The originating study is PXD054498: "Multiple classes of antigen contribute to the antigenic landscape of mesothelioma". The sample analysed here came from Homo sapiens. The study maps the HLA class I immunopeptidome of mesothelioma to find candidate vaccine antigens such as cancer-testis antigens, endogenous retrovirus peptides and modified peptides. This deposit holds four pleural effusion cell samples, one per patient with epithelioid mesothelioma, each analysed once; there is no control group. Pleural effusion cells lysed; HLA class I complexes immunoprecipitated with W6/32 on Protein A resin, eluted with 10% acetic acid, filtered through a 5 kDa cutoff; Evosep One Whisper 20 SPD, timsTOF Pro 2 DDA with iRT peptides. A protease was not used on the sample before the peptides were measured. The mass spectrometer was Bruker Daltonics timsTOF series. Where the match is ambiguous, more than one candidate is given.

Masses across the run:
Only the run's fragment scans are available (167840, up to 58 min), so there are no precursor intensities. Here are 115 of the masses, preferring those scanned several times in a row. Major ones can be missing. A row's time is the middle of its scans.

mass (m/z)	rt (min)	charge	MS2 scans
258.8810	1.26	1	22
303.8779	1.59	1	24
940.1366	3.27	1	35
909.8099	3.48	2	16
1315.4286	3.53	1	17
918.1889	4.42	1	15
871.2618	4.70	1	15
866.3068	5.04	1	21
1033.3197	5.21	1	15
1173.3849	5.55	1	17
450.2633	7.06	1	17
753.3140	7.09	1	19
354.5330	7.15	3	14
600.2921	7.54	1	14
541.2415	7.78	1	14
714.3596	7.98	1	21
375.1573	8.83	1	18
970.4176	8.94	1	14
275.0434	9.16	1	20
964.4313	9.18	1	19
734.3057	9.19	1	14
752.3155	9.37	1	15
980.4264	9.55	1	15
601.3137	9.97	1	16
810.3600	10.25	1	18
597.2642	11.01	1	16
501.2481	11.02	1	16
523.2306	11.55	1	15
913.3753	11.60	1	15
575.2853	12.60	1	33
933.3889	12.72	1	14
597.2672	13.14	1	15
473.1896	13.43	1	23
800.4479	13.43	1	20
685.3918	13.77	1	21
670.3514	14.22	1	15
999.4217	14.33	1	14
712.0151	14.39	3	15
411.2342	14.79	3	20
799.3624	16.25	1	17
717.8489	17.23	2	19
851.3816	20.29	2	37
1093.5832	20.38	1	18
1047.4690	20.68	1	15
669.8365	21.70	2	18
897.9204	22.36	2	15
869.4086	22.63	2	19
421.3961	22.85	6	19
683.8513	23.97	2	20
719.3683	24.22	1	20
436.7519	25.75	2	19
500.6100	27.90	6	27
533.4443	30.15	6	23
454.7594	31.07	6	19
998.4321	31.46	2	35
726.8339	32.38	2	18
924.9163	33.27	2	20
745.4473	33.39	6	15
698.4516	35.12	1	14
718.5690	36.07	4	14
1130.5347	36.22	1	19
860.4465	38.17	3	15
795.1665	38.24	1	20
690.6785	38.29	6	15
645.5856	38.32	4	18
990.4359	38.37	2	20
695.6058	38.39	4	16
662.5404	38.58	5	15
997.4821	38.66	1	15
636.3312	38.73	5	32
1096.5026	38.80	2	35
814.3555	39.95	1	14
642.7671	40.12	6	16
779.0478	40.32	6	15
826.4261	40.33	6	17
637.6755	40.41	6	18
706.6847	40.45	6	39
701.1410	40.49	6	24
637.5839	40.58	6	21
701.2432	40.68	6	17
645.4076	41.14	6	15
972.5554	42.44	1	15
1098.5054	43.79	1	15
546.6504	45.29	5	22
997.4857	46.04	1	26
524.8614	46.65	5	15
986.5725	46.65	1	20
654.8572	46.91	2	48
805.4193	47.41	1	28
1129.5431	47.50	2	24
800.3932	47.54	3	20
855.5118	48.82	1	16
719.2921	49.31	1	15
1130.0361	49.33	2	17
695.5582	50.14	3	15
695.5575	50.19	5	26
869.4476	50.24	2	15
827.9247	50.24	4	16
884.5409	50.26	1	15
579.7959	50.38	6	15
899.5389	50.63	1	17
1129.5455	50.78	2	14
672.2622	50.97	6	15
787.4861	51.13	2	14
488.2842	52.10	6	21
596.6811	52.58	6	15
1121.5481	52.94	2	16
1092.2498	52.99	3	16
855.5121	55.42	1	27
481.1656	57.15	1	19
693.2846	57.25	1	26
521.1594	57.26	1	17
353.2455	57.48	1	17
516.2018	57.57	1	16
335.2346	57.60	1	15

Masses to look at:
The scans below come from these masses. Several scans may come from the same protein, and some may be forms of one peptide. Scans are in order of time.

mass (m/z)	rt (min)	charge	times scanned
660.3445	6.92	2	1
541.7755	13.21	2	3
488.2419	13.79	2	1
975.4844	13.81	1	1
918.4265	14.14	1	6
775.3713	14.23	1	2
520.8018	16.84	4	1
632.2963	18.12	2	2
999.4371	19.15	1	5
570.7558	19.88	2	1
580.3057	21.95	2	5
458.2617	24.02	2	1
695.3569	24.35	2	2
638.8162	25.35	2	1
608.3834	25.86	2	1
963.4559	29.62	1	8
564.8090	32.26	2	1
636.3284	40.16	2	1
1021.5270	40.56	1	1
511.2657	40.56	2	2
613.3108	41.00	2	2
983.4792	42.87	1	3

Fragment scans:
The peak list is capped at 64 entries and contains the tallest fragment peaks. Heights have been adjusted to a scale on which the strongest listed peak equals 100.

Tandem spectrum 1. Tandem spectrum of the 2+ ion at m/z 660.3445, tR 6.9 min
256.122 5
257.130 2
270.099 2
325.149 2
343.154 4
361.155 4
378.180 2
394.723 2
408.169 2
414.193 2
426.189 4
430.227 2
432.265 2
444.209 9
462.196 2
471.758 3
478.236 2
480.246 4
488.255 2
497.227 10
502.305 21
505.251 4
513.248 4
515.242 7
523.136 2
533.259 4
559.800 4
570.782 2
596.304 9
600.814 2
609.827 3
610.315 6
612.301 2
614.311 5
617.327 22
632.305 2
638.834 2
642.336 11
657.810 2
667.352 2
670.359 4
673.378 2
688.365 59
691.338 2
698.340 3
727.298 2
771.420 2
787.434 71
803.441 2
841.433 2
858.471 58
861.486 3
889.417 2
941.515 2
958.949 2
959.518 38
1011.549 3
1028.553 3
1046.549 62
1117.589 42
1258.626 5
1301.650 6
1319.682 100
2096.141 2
Candidate sequences: {"TTASTAVADAQKR": "very high"}
Protein: SAP30-binding protein (SAP30BP, Q9UHR5)
Annotated peaks:
343.154,b(4)-18
444.209,b(5)-18
502.305,y(4)
505.251,a(6)
515.242,b(6)-18
533.259,b(6)
600.814,y(12)-18(2+)
609.827,y(12)(2+)
614.311,b(7)-18
617.327,y(5)
670.359,y(6)-18
688.365,y(6)
787.434,y(7)
858.471,y(8)
889.417,b(10)
941.515,y(9)-18
959.518,y(9)
1046.549,y(10)
1117.589,y(11)
1319.682,parent

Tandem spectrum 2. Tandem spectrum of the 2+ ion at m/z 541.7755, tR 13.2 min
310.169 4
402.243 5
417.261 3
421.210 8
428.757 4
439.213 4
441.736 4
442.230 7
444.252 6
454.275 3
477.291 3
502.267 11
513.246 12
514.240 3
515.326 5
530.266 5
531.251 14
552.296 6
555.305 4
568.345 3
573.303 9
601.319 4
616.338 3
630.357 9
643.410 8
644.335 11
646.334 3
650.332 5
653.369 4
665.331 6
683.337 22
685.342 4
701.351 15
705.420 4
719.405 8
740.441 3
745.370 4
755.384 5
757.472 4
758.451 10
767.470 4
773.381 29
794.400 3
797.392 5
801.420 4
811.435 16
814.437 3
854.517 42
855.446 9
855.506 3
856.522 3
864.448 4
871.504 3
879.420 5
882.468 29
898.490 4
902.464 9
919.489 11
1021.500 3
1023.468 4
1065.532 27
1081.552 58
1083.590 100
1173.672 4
Candidate sequences: {"AEAKMLEKY": "very high"}
Protein: Pre-rRNA-processing protein TSR1 homolog (TSR1, Q2NL82)
Annotated peaks:
310.169,y(2)
421.210,y(3)-18
439.213,y(3)
441.736,y(7)(2+)
442.230,b(8)-18(2+)
444.252,internal-AKML
502.267,internal-KMLE
513.246,b(5)-18
531.251,b(5)
552.296,y(4)
616.338,a(6)
644.335,b(6)
665.331,y(5)-18
683.337,y(5)
773.381,b(7)
794.400,y(6)-17
811.435,y(6)
864.448,y(7)-18
882.468,y(7)

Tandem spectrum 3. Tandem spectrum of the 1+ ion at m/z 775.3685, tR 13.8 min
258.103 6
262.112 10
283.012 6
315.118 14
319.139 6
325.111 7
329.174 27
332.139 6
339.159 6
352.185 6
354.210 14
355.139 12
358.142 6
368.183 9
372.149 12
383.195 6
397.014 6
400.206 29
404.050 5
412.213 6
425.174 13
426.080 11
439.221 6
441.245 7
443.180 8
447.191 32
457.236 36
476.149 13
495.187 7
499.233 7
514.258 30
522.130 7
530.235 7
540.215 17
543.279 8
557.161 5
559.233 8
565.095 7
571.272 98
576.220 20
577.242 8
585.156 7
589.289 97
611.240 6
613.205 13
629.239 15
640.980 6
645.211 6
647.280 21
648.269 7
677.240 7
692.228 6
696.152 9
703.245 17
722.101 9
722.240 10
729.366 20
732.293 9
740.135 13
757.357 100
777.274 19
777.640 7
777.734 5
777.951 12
Candidate sequences: {"KAEAGGGW": "very high"}
Protein: WW domain-binding protein 2 (WBP2, Q969T9)
Annotated peaks:
258.103,internal-EAG
262.112,y(2)
319.139,y(3)
329.174,b(3)
358.142,y(4)-18
383.195,b(4)-17
400.206,b(4)
439.221,b(5)-18
447.191,y(5)
457.236,b(5)
514.258,b(6)
543.279,a(7)
571.272,b(7)
576.220,y(6)
629.239,y(7)-18
647.280,y(7)
757.357,parent-18

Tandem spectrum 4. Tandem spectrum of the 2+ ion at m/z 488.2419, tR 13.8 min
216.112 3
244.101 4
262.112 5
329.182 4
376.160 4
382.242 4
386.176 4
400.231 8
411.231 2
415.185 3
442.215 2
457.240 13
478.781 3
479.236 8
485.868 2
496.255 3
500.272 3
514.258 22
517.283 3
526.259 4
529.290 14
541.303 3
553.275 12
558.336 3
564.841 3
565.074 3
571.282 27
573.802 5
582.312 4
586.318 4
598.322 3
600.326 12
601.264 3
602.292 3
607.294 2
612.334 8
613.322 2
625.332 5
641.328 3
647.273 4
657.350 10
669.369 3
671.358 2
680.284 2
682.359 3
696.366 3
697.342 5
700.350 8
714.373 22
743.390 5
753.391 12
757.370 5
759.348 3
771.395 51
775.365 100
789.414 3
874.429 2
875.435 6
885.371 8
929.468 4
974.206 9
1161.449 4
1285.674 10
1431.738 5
Compared with scan 3, this peptide measures about 200.11 Da heavier. The peaks in common include that scan's y(2) and y(7). Shifted by that mass: scan 3's b(3) to 529.290 (b(5) here), b(4) to 600.326 (b(6) here), b(5) to 657.350 (b(7) here), b(6) to 714.373 (b(8) here), b(7) to 771.395 (b(9) here).
Candidate sequences: {"TVKAEAGGGW": "very high"}
Protein: WW domain-binding protein 2 (WBP2, Q969T9)
Annotated peaks:
244.101,y(2)-18
262.112,y(2)
329.182,b(7)(2+)
376.160,y(4)
382.242,b(4)-18
479.236,parent-18(2+)
529.290,b(5)
582.312,b(6)-18
600.326,b(6)
647.273,y(7)
657.350,b(7)
696.366,b(8)-18
697.342,b(8)-17
714.373,b(8)
743.390,a(9)
753.391,b(9)-18
757.370,y(8)-18
771.395,b(9)
775.365,y(8)
874.429,y(9)

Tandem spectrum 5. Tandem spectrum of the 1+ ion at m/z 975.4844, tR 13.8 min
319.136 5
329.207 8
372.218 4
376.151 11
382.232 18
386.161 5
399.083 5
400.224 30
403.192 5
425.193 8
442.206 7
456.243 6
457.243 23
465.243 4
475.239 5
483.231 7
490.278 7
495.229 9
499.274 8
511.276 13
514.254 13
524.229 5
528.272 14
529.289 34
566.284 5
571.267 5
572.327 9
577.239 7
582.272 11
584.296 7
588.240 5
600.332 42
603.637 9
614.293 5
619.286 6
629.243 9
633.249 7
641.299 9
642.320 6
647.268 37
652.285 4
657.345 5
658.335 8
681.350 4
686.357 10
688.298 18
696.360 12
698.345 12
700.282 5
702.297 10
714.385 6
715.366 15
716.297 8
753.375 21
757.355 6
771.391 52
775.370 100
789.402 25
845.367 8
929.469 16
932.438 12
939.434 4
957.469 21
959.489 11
The same neutral mass as scan 4, in a different charge state and at about the same time. Shared peaks include scan 4's b(5), b(6), b(7), b(8), b(9), y(4), y(7) and y(8).
Candidate sequences: {"TVKAEAGGGW": "very high"}
Protein: WW domain-binding protein 2 (WBP2, Q969T9)
Annotated peaks:
319.136,y(3)
329.207,b(3)
376.151,y(4)
511.276,b(5)-18
529.289,b(5)
572.327,a(6)
600.332,b(6)
629.243,y(7)-18
647.268,y(7)
657.345,b(7)
696.360,b(8)-18
714.385,b(8)
753.375,b(9)-18
757.355,y(8)-18
771.391,b(9)
775.370,y(8)
957.469,parent-18

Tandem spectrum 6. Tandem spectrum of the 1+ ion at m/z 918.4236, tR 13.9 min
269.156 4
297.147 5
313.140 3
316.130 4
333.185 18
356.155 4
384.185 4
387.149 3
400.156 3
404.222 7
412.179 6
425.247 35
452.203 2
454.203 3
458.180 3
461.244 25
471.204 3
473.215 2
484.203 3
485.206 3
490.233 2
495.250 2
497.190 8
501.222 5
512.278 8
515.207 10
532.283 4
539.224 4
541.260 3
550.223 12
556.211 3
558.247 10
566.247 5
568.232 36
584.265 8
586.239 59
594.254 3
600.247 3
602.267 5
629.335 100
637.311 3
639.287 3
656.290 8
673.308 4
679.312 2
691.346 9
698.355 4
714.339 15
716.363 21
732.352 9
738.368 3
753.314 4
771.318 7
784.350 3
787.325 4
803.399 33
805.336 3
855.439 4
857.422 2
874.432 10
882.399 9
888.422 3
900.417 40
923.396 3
Candidate sequences: {"DSSPAGAKW": "very high"}
Protein: BPTF-associated chromatin complex component 1 (BACC1, Q8IXM2)
Annotated peaks:
297.147,internal-PAGA
333.185,y(2)
387.149,b(4)
404.222,y(3)
425.247,internal-PAGAK
458.180,b(5)
461.244,y(4)
497.190,b(6)-18
515.207,b(6)
532.283,y(5)
558.247,a(7)
568.232,b(7)-18
586.239,b(7)
629.335,y(6)
698.355,y(7)-18
714.339,b(8)
716.363,y(7)
803.399,y(8)
900.417,parent-18

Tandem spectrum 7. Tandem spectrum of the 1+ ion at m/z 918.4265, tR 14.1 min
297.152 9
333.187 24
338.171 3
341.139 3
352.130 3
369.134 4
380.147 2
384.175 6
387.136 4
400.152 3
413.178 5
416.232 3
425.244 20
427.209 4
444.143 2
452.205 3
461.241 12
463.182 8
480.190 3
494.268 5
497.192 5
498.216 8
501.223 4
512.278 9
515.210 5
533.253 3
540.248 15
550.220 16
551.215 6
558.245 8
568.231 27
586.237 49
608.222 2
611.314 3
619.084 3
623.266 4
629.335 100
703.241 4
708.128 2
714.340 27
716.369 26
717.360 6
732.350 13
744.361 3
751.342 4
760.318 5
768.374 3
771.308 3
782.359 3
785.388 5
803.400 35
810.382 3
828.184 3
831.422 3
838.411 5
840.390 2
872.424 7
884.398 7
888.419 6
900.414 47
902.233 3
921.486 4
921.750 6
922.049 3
Same precursor as scan 6 and at about the same time. Recurring here: scan 6's b(6), b(7), b(8), y(2), y(4), y(6), y(7) and y(8).
Candidate sequences: {"DSSPAGAKW": "very high"}
Protein: BPTF-associated chromatin complex component 1 (BACC1, Q8IXM2)
Annotated peaks:
297.152,internal-PAGA
333.187,y(2)
369.134,b(4)-18
387.136,b(4)
425.244,internal-PAGAK
461.241,y(4)
497.192,b(6)-18
515.210,b(6)
558.245,a(7)
568.231,b(7)-18
586.237,b(7)
629.335,y(6)
714.340,b(8)
716.369,y(7)
717.360,y(7)+i
785.388,y(8)-18
803.400,y(8)
900.414,parent-18

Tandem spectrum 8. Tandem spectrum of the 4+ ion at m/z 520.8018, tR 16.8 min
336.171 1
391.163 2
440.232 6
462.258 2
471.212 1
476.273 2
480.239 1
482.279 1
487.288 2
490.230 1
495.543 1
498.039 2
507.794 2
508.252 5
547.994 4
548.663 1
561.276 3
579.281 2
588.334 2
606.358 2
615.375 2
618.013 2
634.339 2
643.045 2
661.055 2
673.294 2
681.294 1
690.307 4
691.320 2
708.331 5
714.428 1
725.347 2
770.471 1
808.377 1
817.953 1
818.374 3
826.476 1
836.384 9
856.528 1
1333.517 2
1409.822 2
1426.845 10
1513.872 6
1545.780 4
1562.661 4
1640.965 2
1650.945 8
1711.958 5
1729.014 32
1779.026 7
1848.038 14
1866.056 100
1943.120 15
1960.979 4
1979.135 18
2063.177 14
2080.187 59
Candidate sequences: {"TLSKKVRKELSRVDQRH": "high"}
Protein: Pre-rRNA-processing protein TSR1 homolog (TSR1, Q2NL82)
Annotated peaks:
440.232,y(3)
495.543,y(16)(4+)
634.339,y(10)(2+)
1640.965,b(14)
1650.945,y(13)
1779.026,y(14)
1848.038,y(15)-18
1866.056,y(15)
1979.135,y(16)
2080.187,parent

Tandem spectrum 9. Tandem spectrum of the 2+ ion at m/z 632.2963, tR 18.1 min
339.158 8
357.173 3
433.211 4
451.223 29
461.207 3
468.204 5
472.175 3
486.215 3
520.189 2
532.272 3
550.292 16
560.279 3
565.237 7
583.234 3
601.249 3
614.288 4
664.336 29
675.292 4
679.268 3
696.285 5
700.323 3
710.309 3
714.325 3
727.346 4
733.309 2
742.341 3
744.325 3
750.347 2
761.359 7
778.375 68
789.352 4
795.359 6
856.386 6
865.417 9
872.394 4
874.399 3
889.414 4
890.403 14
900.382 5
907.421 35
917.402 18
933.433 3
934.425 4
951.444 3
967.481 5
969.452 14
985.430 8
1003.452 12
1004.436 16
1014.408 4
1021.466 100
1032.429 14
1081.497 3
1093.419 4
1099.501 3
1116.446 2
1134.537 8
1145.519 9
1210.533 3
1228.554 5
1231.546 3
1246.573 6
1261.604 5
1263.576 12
Candidate sequences: {"EINENNVREF": "very high"}
Protein: MAP3K12-binding inhibitory protein 1 (MBIP, Q9NS73)
Annotated peaks:
339.158,b(3)-18
357.173,b(3)
433.211,y(3)-18
451.223,y(3)
468.204,b(4)-18
472.175,internal-NENN
486.215,b(4)
532.272,y(4)-18
550.292,y(4)
583.234,b(5)-17
664.336,y(5)
696.285,b(6)-18
761.359,y(6)-17
778.375,y(6)
795.359,b(7)-18
889.414,y(7)-18
890.403,y(7)-17
907.421,y(7)
951.444,b(8)-18
969.452,b(8)
1003.452,y(8)-18
1004.436,y(8)-17
1021.466,y(8)
1081.497,b(9)-17
1134.537,y(9)
1263.576,parent

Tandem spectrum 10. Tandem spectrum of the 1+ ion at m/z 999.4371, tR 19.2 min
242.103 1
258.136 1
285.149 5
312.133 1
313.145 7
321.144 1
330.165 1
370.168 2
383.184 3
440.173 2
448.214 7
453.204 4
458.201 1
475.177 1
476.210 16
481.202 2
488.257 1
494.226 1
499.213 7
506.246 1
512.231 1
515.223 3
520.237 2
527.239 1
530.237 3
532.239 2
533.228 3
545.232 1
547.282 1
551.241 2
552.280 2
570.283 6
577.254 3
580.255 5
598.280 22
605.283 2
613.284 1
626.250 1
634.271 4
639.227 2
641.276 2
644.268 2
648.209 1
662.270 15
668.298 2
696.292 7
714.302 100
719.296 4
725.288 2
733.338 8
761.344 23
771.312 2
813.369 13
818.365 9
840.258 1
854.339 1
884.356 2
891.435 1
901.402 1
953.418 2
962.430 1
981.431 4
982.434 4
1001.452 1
Candidate sequences: {"GEVPSGAYGY": "very high"}
Protein: WW domain-binding protein 2 (WBP2, Q969T9)
Annotated peaks:
258.136,a(3)
313.145,internal-PSGA
383.184,b(4)
476.210,internal-PSGAY
527.239,b(6)
533.228,internal-PSGAYG
570.283,a(7)
580.255,b(7)-18
598.280,b(7)
696.292,y(7)-18
714.302,y(7)
733.338,a(8)
761.344,b(8)
813.369,y(8)
818.365,b(9)
981.431,parent-18
982.434,parent-17

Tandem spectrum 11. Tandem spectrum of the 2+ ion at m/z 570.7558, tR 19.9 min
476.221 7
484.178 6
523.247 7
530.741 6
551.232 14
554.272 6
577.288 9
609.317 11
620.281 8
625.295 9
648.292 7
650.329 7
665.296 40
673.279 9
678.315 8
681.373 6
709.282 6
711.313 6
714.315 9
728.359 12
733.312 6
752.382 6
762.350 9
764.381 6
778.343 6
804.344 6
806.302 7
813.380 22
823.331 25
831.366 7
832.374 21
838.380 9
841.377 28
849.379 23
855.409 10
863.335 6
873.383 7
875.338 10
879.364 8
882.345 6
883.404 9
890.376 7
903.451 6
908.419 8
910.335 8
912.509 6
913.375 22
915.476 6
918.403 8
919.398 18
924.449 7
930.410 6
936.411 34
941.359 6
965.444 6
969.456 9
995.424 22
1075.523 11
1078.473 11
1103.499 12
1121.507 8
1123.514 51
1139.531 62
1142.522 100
Candidate sequences: {"NLADHNPSSW": "very high"}
Protein: Homeobox protein Meis2 (MEIS2, O14770)
Annotated peaks:
665.296,b(6)
762.350,b(7)
831.366,b(8)-18
849.379,b(8)
908.419,a(9)
913.375,y(8)
918.403,b(9)-18
936.411,b(9)

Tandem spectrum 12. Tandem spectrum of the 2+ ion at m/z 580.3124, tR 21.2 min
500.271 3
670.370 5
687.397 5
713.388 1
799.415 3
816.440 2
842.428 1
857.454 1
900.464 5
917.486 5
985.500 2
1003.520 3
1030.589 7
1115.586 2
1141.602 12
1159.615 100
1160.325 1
Candidate sequences: {"ELTEGIWRR": "very high"}
Protein: FACT complex subunit SSRP1 (SSRP1, Q08945)
Annotated peaks:
500.271,y(3)-17
670.370,y(5)-17
687.397,y(5)
799.415,y(6)-17
816.440,y(6)
900.464,y(7)-17
917.486,y(7)
985.500,b(8)
1159.615,parent

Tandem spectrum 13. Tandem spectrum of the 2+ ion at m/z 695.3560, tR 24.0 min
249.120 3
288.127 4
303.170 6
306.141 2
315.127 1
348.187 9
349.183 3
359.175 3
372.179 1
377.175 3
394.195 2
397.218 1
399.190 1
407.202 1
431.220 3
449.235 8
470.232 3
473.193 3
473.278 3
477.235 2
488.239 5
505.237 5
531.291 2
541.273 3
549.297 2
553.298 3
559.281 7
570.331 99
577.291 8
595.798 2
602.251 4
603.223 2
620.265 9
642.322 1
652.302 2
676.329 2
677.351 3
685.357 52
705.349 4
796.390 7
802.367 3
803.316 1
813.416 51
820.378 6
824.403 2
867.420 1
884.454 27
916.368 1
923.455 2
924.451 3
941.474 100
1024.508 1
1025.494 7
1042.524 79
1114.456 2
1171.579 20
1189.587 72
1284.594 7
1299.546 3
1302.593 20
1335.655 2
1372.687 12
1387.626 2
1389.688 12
Candidate sequences: {"SIFTGAQDPGLQR": "very high"}
Protein: WASH complex subunit 1 (WASHC1, A8K0Z3) (or a close relative)
Annotated peaks:
249.120,internal-FT
288.127,internal-FTG-18
303.170,y(2)
306.141,internal-FTG
315.127,internal-AQD
348.187,b(3)
377.175,internal-FTGA
431.220,b(4)-18
449.235,b(4)
473.278,y(4)
488.239,b(5)-18
549.297,a(6)
553.298,y(5)-17
559.281,b(6)-18
570.331,y(5)
577.291,b(6)
677.351,a(7)
685.357,y(6)
705.349,b(7)
796.390,y(7)-17
802.367,b(8)-18
813.416,y(7)
820.378,b(8)
867.420,y(8)-17
884.454,y(8)
923.455,y(9)-18
924.451,y(9)-17
941.474,y(9)
1024.508,y(10)-18
1025.494,y(10)-17
1042.524,y(10)
1171.579,y(11)-18
1189.587,y(11)
1389.688,parent

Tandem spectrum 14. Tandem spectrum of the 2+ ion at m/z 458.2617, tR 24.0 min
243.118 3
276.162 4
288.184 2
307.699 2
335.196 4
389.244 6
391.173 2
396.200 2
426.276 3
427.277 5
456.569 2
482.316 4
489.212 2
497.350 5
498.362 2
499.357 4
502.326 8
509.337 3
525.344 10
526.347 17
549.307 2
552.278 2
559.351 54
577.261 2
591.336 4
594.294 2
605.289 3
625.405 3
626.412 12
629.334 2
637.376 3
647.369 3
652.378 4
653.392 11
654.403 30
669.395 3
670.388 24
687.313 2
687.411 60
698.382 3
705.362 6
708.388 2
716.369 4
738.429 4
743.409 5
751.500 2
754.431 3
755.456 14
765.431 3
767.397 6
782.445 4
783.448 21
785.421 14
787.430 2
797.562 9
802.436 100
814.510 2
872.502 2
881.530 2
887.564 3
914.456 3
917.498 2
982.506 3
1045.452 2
Candidate sequences: unknown

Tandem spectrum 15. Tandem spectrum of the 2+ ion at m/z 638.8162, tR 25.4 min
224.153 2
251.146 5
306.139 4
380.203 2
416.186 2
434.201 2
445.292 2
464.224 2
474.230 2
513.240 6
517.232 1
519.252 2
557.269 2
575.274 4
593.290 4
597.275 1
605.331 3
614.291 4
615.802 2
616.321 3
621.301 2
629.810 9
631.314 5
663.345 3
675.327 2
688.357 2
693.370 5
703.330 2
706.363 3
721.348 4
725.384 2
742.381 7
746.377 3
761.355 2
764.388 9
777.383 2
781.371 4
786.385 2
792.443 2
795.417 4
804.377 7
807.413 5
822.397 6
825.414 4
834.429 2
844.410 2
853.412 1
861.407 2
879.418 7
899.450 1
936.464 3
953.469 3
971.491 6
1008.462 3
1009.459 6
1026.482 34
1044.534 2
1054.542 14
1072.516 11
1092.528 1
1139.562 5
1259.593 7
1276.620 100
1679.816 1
Candidate sequences: {"HIFDTKTQTW": "very high"}
Protein: Kelch domain-containing protein 1 (KLHDC1, Q8N7A1)
Annotated peaks:
251.146,b(2)
306.139,y(2)
380.203,b(3)-18
416.186,y(3)-18
434.201,y(3)
513.240,b(4)
517.232,y(4)-18
614.291,b(5)
629.810,parent-18(2+)
663.345,y(5)
742.381,b(6)
746.377,y(6)-18
764.388,y(6)
825.414,b(7)-18
861.407,y(7)-18
879.418,y(7)
953.469,b(8)-18
971.491,b(8)
1008.462,y(8)-18
1009.459,y(8)-17
1026.482,y(8)
1044.534,a(9)
1054.542,b(9)-18
1072.516,b(9)
1139.562,y(9)
1276.620,parent

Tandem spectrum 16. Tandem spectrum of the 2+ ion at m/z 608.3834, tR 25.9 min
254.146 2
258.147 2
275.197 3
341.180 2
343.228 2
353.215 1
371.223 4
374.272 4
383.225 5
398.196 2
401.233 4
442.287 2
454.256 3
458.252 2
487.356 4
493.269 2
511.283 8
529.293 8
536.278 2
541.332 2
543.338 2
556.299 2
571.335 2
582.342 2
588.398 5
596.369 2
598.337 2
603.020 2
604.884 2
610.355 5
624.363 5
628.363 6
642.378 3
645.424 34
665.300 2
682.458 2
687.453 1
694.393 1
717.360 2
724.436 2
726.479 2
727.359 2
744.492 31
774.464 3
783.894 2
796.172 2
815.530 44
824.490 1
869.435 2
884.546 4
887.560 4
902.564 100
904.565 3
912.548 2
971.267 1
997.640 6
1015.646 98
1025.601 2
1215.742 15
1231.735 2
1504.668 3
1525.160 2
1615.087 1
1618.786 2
Candidate sequences: {"TVISAVGTIVKK": "very high"}
Protein: SAP30-binding protein (SAP30BP, Q9UHR5)
Annotated peaks:
258.147,internal-SAV
371.223,internal-VISA
374.272,y(3)
383.225,b(4)-18
401.233,b(4)
454.256,b(5)-18
487.356,y(4)
543.338,a(6)
571.335,b(6)
588.398,y(5)
610.355,b(7)-18
628.363,b(7)
645.424,y(6)
726.479,y(7)-18
744.492,y(7)
815.530,y(8)
824.490,b(9)-18
884.546,y(9)-18
902.564,y(9)
997.640,y(10)-18
1015.646,y(10)
1215.742,parent

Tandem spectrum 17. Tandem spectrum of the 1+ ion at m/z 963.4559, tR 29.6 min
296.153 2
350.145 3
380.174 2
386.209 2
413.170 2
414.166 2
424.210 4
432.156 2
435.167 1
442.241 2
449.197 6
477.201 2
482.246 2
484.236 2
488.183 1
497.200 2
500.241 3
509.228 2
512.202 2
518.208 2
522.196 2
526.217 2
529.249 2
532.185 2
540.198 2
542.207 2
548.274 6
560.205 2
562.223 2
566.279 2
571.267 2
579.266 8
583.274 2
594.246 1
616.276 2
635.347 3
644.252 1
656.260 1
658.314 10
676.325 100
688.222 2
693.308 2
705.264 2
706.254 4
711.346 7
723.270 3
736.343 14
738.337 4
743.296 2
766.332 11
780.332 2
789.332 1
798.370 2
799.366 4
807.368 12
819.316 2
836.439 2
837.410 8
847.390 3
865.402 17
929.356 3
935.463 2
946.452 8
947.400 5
Candidate sequences: {"GVMPPTQSF": "very high"}
Protein: ERBB receptor feedback inhibitor 1 (ERRFI1, Q9UJM3)
Annotated peaks:
296.153,internal-PPT
424.210,internal-PPTQ
482.246,b(5)
579.266,y(5)
583.274,b(6)
658.314,y(6)-18
676.325,y(6)
693.308,b(7)-18
711.346,b(7)
789.332,y(7)-18
798.370,b(8)
807.368,y(7)
946.452,parent-17

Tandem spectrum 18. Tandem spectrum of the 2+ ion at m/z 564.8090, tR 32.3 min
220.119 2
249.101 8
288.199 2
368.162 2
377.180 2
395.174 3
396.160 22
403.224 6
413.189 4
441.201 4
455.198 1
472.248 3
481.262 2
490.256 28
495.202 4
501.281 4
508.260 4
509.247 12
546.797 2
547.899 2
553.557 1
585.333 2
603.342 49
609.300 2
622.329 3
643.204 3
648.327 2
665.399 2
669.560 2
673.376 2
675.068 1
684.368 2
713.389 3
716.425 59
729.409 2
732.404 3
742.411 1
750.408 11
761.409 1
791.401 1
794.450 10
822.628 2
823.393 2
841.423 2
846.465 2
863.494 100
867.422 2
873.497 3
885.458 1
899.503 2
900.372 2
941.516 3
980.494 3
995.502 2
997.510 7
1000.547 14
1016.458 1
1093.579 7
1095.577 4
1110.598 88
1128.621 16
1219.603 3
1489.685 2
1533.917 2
Candidate sequences: {"QHFLLSDRL": "very high"}
Protein: Acidic fibroblast growth factor intracellular-binding protein (FIBP, O43427)
Annotated peaks:
249.101,b(2)-17
288.199,y(2)
395.174,b(3)-18
396.160,b(3)-17
403.224,y(3)
413.189,b(3)
472.248,y(4)-18
490.256,y(4)
508.260,b(4)-18
509.247,b(4)-17
585.333,y(5)-18
603.342,y(5)
622.329,b(5)-17
716.425,y(6)
823.393,b(7)-18
841.423,b(7)
846.465,y(7)-17
863.494,y(7)
980.494,b(8)-17
997.510,b(8)
1000.547,y(8)

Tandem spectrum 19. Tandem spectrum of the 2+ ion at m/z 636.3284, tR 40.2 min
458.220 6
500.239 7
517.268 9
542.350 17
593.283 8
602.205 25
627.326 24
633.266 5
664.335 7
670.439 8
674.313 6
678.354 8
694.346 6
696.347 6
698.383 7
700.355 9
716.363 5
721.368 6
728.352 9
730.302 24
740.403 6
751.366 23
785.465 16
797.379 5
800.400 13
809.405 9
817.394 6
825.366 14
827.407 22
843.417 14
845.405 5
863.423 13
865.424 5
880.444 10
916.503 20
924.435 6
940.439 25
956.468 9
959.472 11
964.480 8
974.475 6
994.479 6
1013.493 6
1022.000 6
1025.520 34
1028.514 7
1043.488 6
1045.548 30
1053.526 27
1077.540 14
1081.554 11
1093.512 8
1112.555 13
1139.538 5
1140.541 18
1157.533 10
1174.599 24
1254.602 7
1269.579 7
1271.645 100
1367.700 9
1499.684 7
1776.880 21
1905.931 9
Candidate sequences: {"PEEMDKPLISL": "very high"}
Protein: Metalloreductase STEAP3 (STEAP3, Q658P3)
Annotated peaks:
542.350,y(5)
602.205,b(5)
627.326,parent-18(2+)
670.439,y(6)
730.302,b(6)
785.465,y(7)
916.503,y(8)
940.439,b(8)
1025.520,a(9)
1028.514,y(9)-17
1045.548,y(9)
1053.526,b(9)
1112.555,a(10)
1140.541,b(10)
1157.533,y(10)-17
1174.599,y(10)
1271.645,parent

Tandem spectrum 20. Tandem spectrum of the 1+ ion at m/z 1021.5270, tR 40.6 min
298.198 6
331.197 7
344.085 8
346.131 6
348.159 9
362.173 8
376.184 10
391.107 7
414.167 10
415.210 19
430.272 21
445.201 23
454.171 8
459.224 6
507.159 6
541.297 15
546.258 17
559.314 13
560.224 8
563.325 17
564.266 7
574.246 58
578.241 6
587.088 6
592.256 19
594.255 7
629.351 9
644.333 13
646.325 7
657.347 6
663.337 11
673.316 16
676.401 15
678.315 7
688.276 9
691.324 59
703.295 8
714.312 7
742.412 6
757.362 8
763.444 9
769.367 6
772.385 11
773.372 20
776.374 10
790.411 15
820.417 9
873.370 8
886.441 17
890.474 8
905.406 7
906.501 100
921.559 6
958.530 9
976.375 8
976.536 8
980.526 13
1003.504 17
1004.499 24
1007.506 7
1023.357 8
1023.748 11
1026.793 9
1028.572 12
Candidate sequences: {"DIFSEVVGR": "very high"}
Protein: ATP-dependent RNA helicase DDX54 (DDX54, Q8TDD1)
Annotated peaks:
376.184,b(3)
415.210,internal-SEVV
430.272,y(4)
445.201,b(4)-18
541.297,y(5)-18
559.314,y(5)
564.266,a(5)
574.246,b(5)-18
592.256,b(5)
663.337,a(6)
673.316,b(6)-18
691.324,b(6)
772.385,b(7)-18
776.374,y(7)-17
906.501,y(8)
1003.504,parent-18
1004.499,parent-17

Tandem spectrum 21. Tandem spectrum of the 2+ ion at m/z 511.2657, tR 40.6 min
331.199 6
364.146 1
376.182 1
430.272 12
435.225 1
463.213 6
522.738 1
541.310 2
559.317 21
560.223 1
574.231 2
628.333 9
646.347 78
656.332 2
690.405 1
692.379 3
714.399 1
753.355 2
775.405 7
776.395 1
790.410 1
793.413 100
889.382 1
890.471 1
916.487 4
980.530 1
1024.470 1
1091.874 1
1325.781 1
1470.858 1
Same neutral mass as scan 20, at another charge and at about the same time. Shared peaks include scan 20's b(3), y(4) and y(5).
Candidate sequences: {"DIFSEVVGR": "very high"}
Protein: ATP-dependent RNA helicase DDX54 (DDX54, Q8TDD1)
Annotated peaks:
331.199,y(3)
364.146,internal-FSE
376.182,b(3)
430.272,y(4)
435.225,a(4)
463.213,b(4)
541.310,y(5)-18
559.317,y(5)
628.333,y(6)-18
646.347,y(6)
775.405,y(7)-18
776.395,y(7)-17
793.413,y(7)

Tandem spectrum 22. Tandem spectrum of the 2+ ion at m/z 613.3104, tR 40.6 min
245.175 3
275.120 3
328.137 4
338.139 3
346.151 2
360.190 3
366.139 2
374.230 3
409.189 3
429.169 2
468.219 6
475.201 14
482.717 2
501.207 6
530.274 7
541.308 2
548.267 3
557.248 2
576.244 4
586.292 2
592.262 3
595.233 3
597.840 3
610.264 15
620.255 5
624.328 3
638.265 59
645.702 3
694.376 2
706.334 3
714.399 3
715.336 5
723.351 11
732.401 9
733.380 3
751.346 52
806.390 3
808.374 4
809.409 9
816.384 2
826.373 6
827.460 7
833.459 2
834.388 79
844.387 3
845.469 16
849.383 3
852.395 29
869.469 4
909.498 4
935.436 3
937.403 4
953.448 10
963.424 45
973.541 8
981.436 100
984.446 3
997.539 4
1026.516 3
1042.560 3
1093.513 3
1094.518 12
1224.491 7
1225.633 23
Candidate sequences: {"HHAEYLTELL": "very high"}
Protein: ATP-dependent RNA helicase DDX54 (DDX54, Q8TDD1)
Annotated peaks:
275.120,b(2)
338.139,internal-HAE
374.230,y(3)
475.201,b(4)
501.207,internal-HAEY
610.264,a(5)
620.255,b(5)-18
638.265,b(5)
723.351,a(6)
751.346,b(6)
834.388,b(7)-18
852.395,b(7)
953.448,a(8)
963.424,b(8)-18
981.436,b(8)
1094.518,b(9)

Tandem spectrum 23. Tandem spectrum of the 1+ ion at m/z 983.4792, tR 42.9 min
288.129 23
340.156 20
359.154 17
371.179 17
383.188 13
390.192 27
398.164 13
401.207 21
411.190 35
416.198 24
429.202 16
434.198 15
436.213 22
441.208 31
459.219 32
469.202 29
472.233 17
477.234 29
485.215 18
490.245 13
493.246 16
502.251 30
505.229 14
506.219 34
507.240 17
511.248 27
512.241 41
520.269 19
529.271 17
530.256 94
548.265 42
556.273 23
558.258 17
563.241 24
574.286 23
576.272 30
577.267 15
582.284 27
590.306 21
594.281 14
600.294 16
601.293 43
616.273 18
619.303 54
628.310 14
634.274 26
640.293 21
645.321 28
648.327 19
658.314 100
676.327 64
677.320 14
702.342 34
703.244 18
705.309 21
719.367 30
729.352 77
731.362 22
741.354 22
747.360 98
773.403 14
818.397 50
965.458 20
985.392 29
Candidate sequences: {"EIFSAAGAAF": "very high"}
Protein: BPTF-associated chromatin complex component 1 (BACC1, Q8IXM2)
Annotated peaks:
390.192,b(3)
436.213,y(5)
477.234,b(4)
507.240,y(6)
520.269,a(5)
530.256,b(5)-18
548.265,b(5)
576.272,y(7)-18
577.267,y(7)-18+i
594.281,y(7)
601.293,b(6)-18
619.303,b(6)
648.327,a(7)
658.314,b(7)-18
676.327,b(7)
677.320,b(7)+i
719.367,a(8)
729.352,b(8)-18
741.354,y(8)
747.360,b(8)
818.397,b(9)
965.458,parent-18

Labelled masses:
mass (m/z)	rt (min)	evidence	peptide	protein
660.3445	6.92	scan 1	TTASTAVADAQKR	SAP30BP
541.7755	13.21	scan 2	AEAKMLEKY	TSR1
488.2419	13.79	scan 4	TVKAEAGGGW	WBP2
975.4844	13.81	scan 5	TVKAEAGGGW	WBP2
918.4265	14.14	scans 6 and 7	DSSPAGAKW	BACC1
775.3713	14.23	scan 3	KAEAGGGW	WBP2
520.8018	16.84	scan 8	TLSKKVRKELSRVDQRH	TSR1
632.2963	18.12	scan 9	EINENNVREF	MBIP
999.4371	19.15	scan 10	GEVPSGAYGY	WBP2
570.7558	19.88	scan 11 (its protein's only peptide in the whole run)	NLADHNPSSW	MEIS2 (rests on one peptide)
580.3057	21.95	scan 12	ELTEGIWRR	SSRP1
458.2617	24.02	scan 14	unassigned	-
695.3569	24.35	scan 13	SIFTGAQDPGLQR	WASHC1 (or a close relative)
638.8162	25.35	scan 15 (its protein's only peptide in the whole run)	HIFDTKTQTW	KLHDC1 (rests on one peptide)
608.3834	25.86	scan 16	TVISAVGTIVKK	SAP30BP
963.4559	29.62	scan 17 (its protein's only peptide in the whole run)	GVMPPTQSF	ERRFI1 (rests on one peptide)
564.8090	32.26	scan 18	QHFLLSDRL	FIBP
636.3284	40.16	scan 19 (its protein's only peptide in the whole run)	PEEMDKPLISL	STEAP3 (rests on one peptide)
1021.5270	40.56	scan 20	DIFSEVVGR	DDX54
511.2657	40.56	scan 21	DIFSEVVGR	DDX54
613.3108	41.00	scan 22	HHAEYLTELL	DDX54
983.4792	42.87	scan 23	EIFSAAGAAF	BACC1

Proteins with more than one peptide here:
- Scans 1 and 16: 2 peptides of SAP30-binding protein (SAP30BP, Q9UHR5). These scans cover residues 241-253 and 294-305 of its 308 residues.
- Scans 2 and 8: 2 peptides of Pre-rRNA-processing protein TSR1 homolog (TSR1, Q2NL82). These scans cover residues 39-55 and 467-475 of its 804 residues.
- Scans 3, 4, 5 and 10: 3 peptides of WW domain-binding protein 2 (WBP2, Q969T9). These scans cover residues 95-104 and 136-145 of its 261 residues.
- Scans 6, 7 and 23: 2 peptides of BPTF-associated chromatin complex component 1 (BACC1, Q8IXM2). These scans cover residues 10-19 and 34-42 of its 172 residues.
- Scans 20, 21 and 22: 2 peptides of ATP-dependent RNA helicase DDX54 (DDX54, Q8TDD1). These scans cover residues 349-358 and 647-655 of its 881 residues.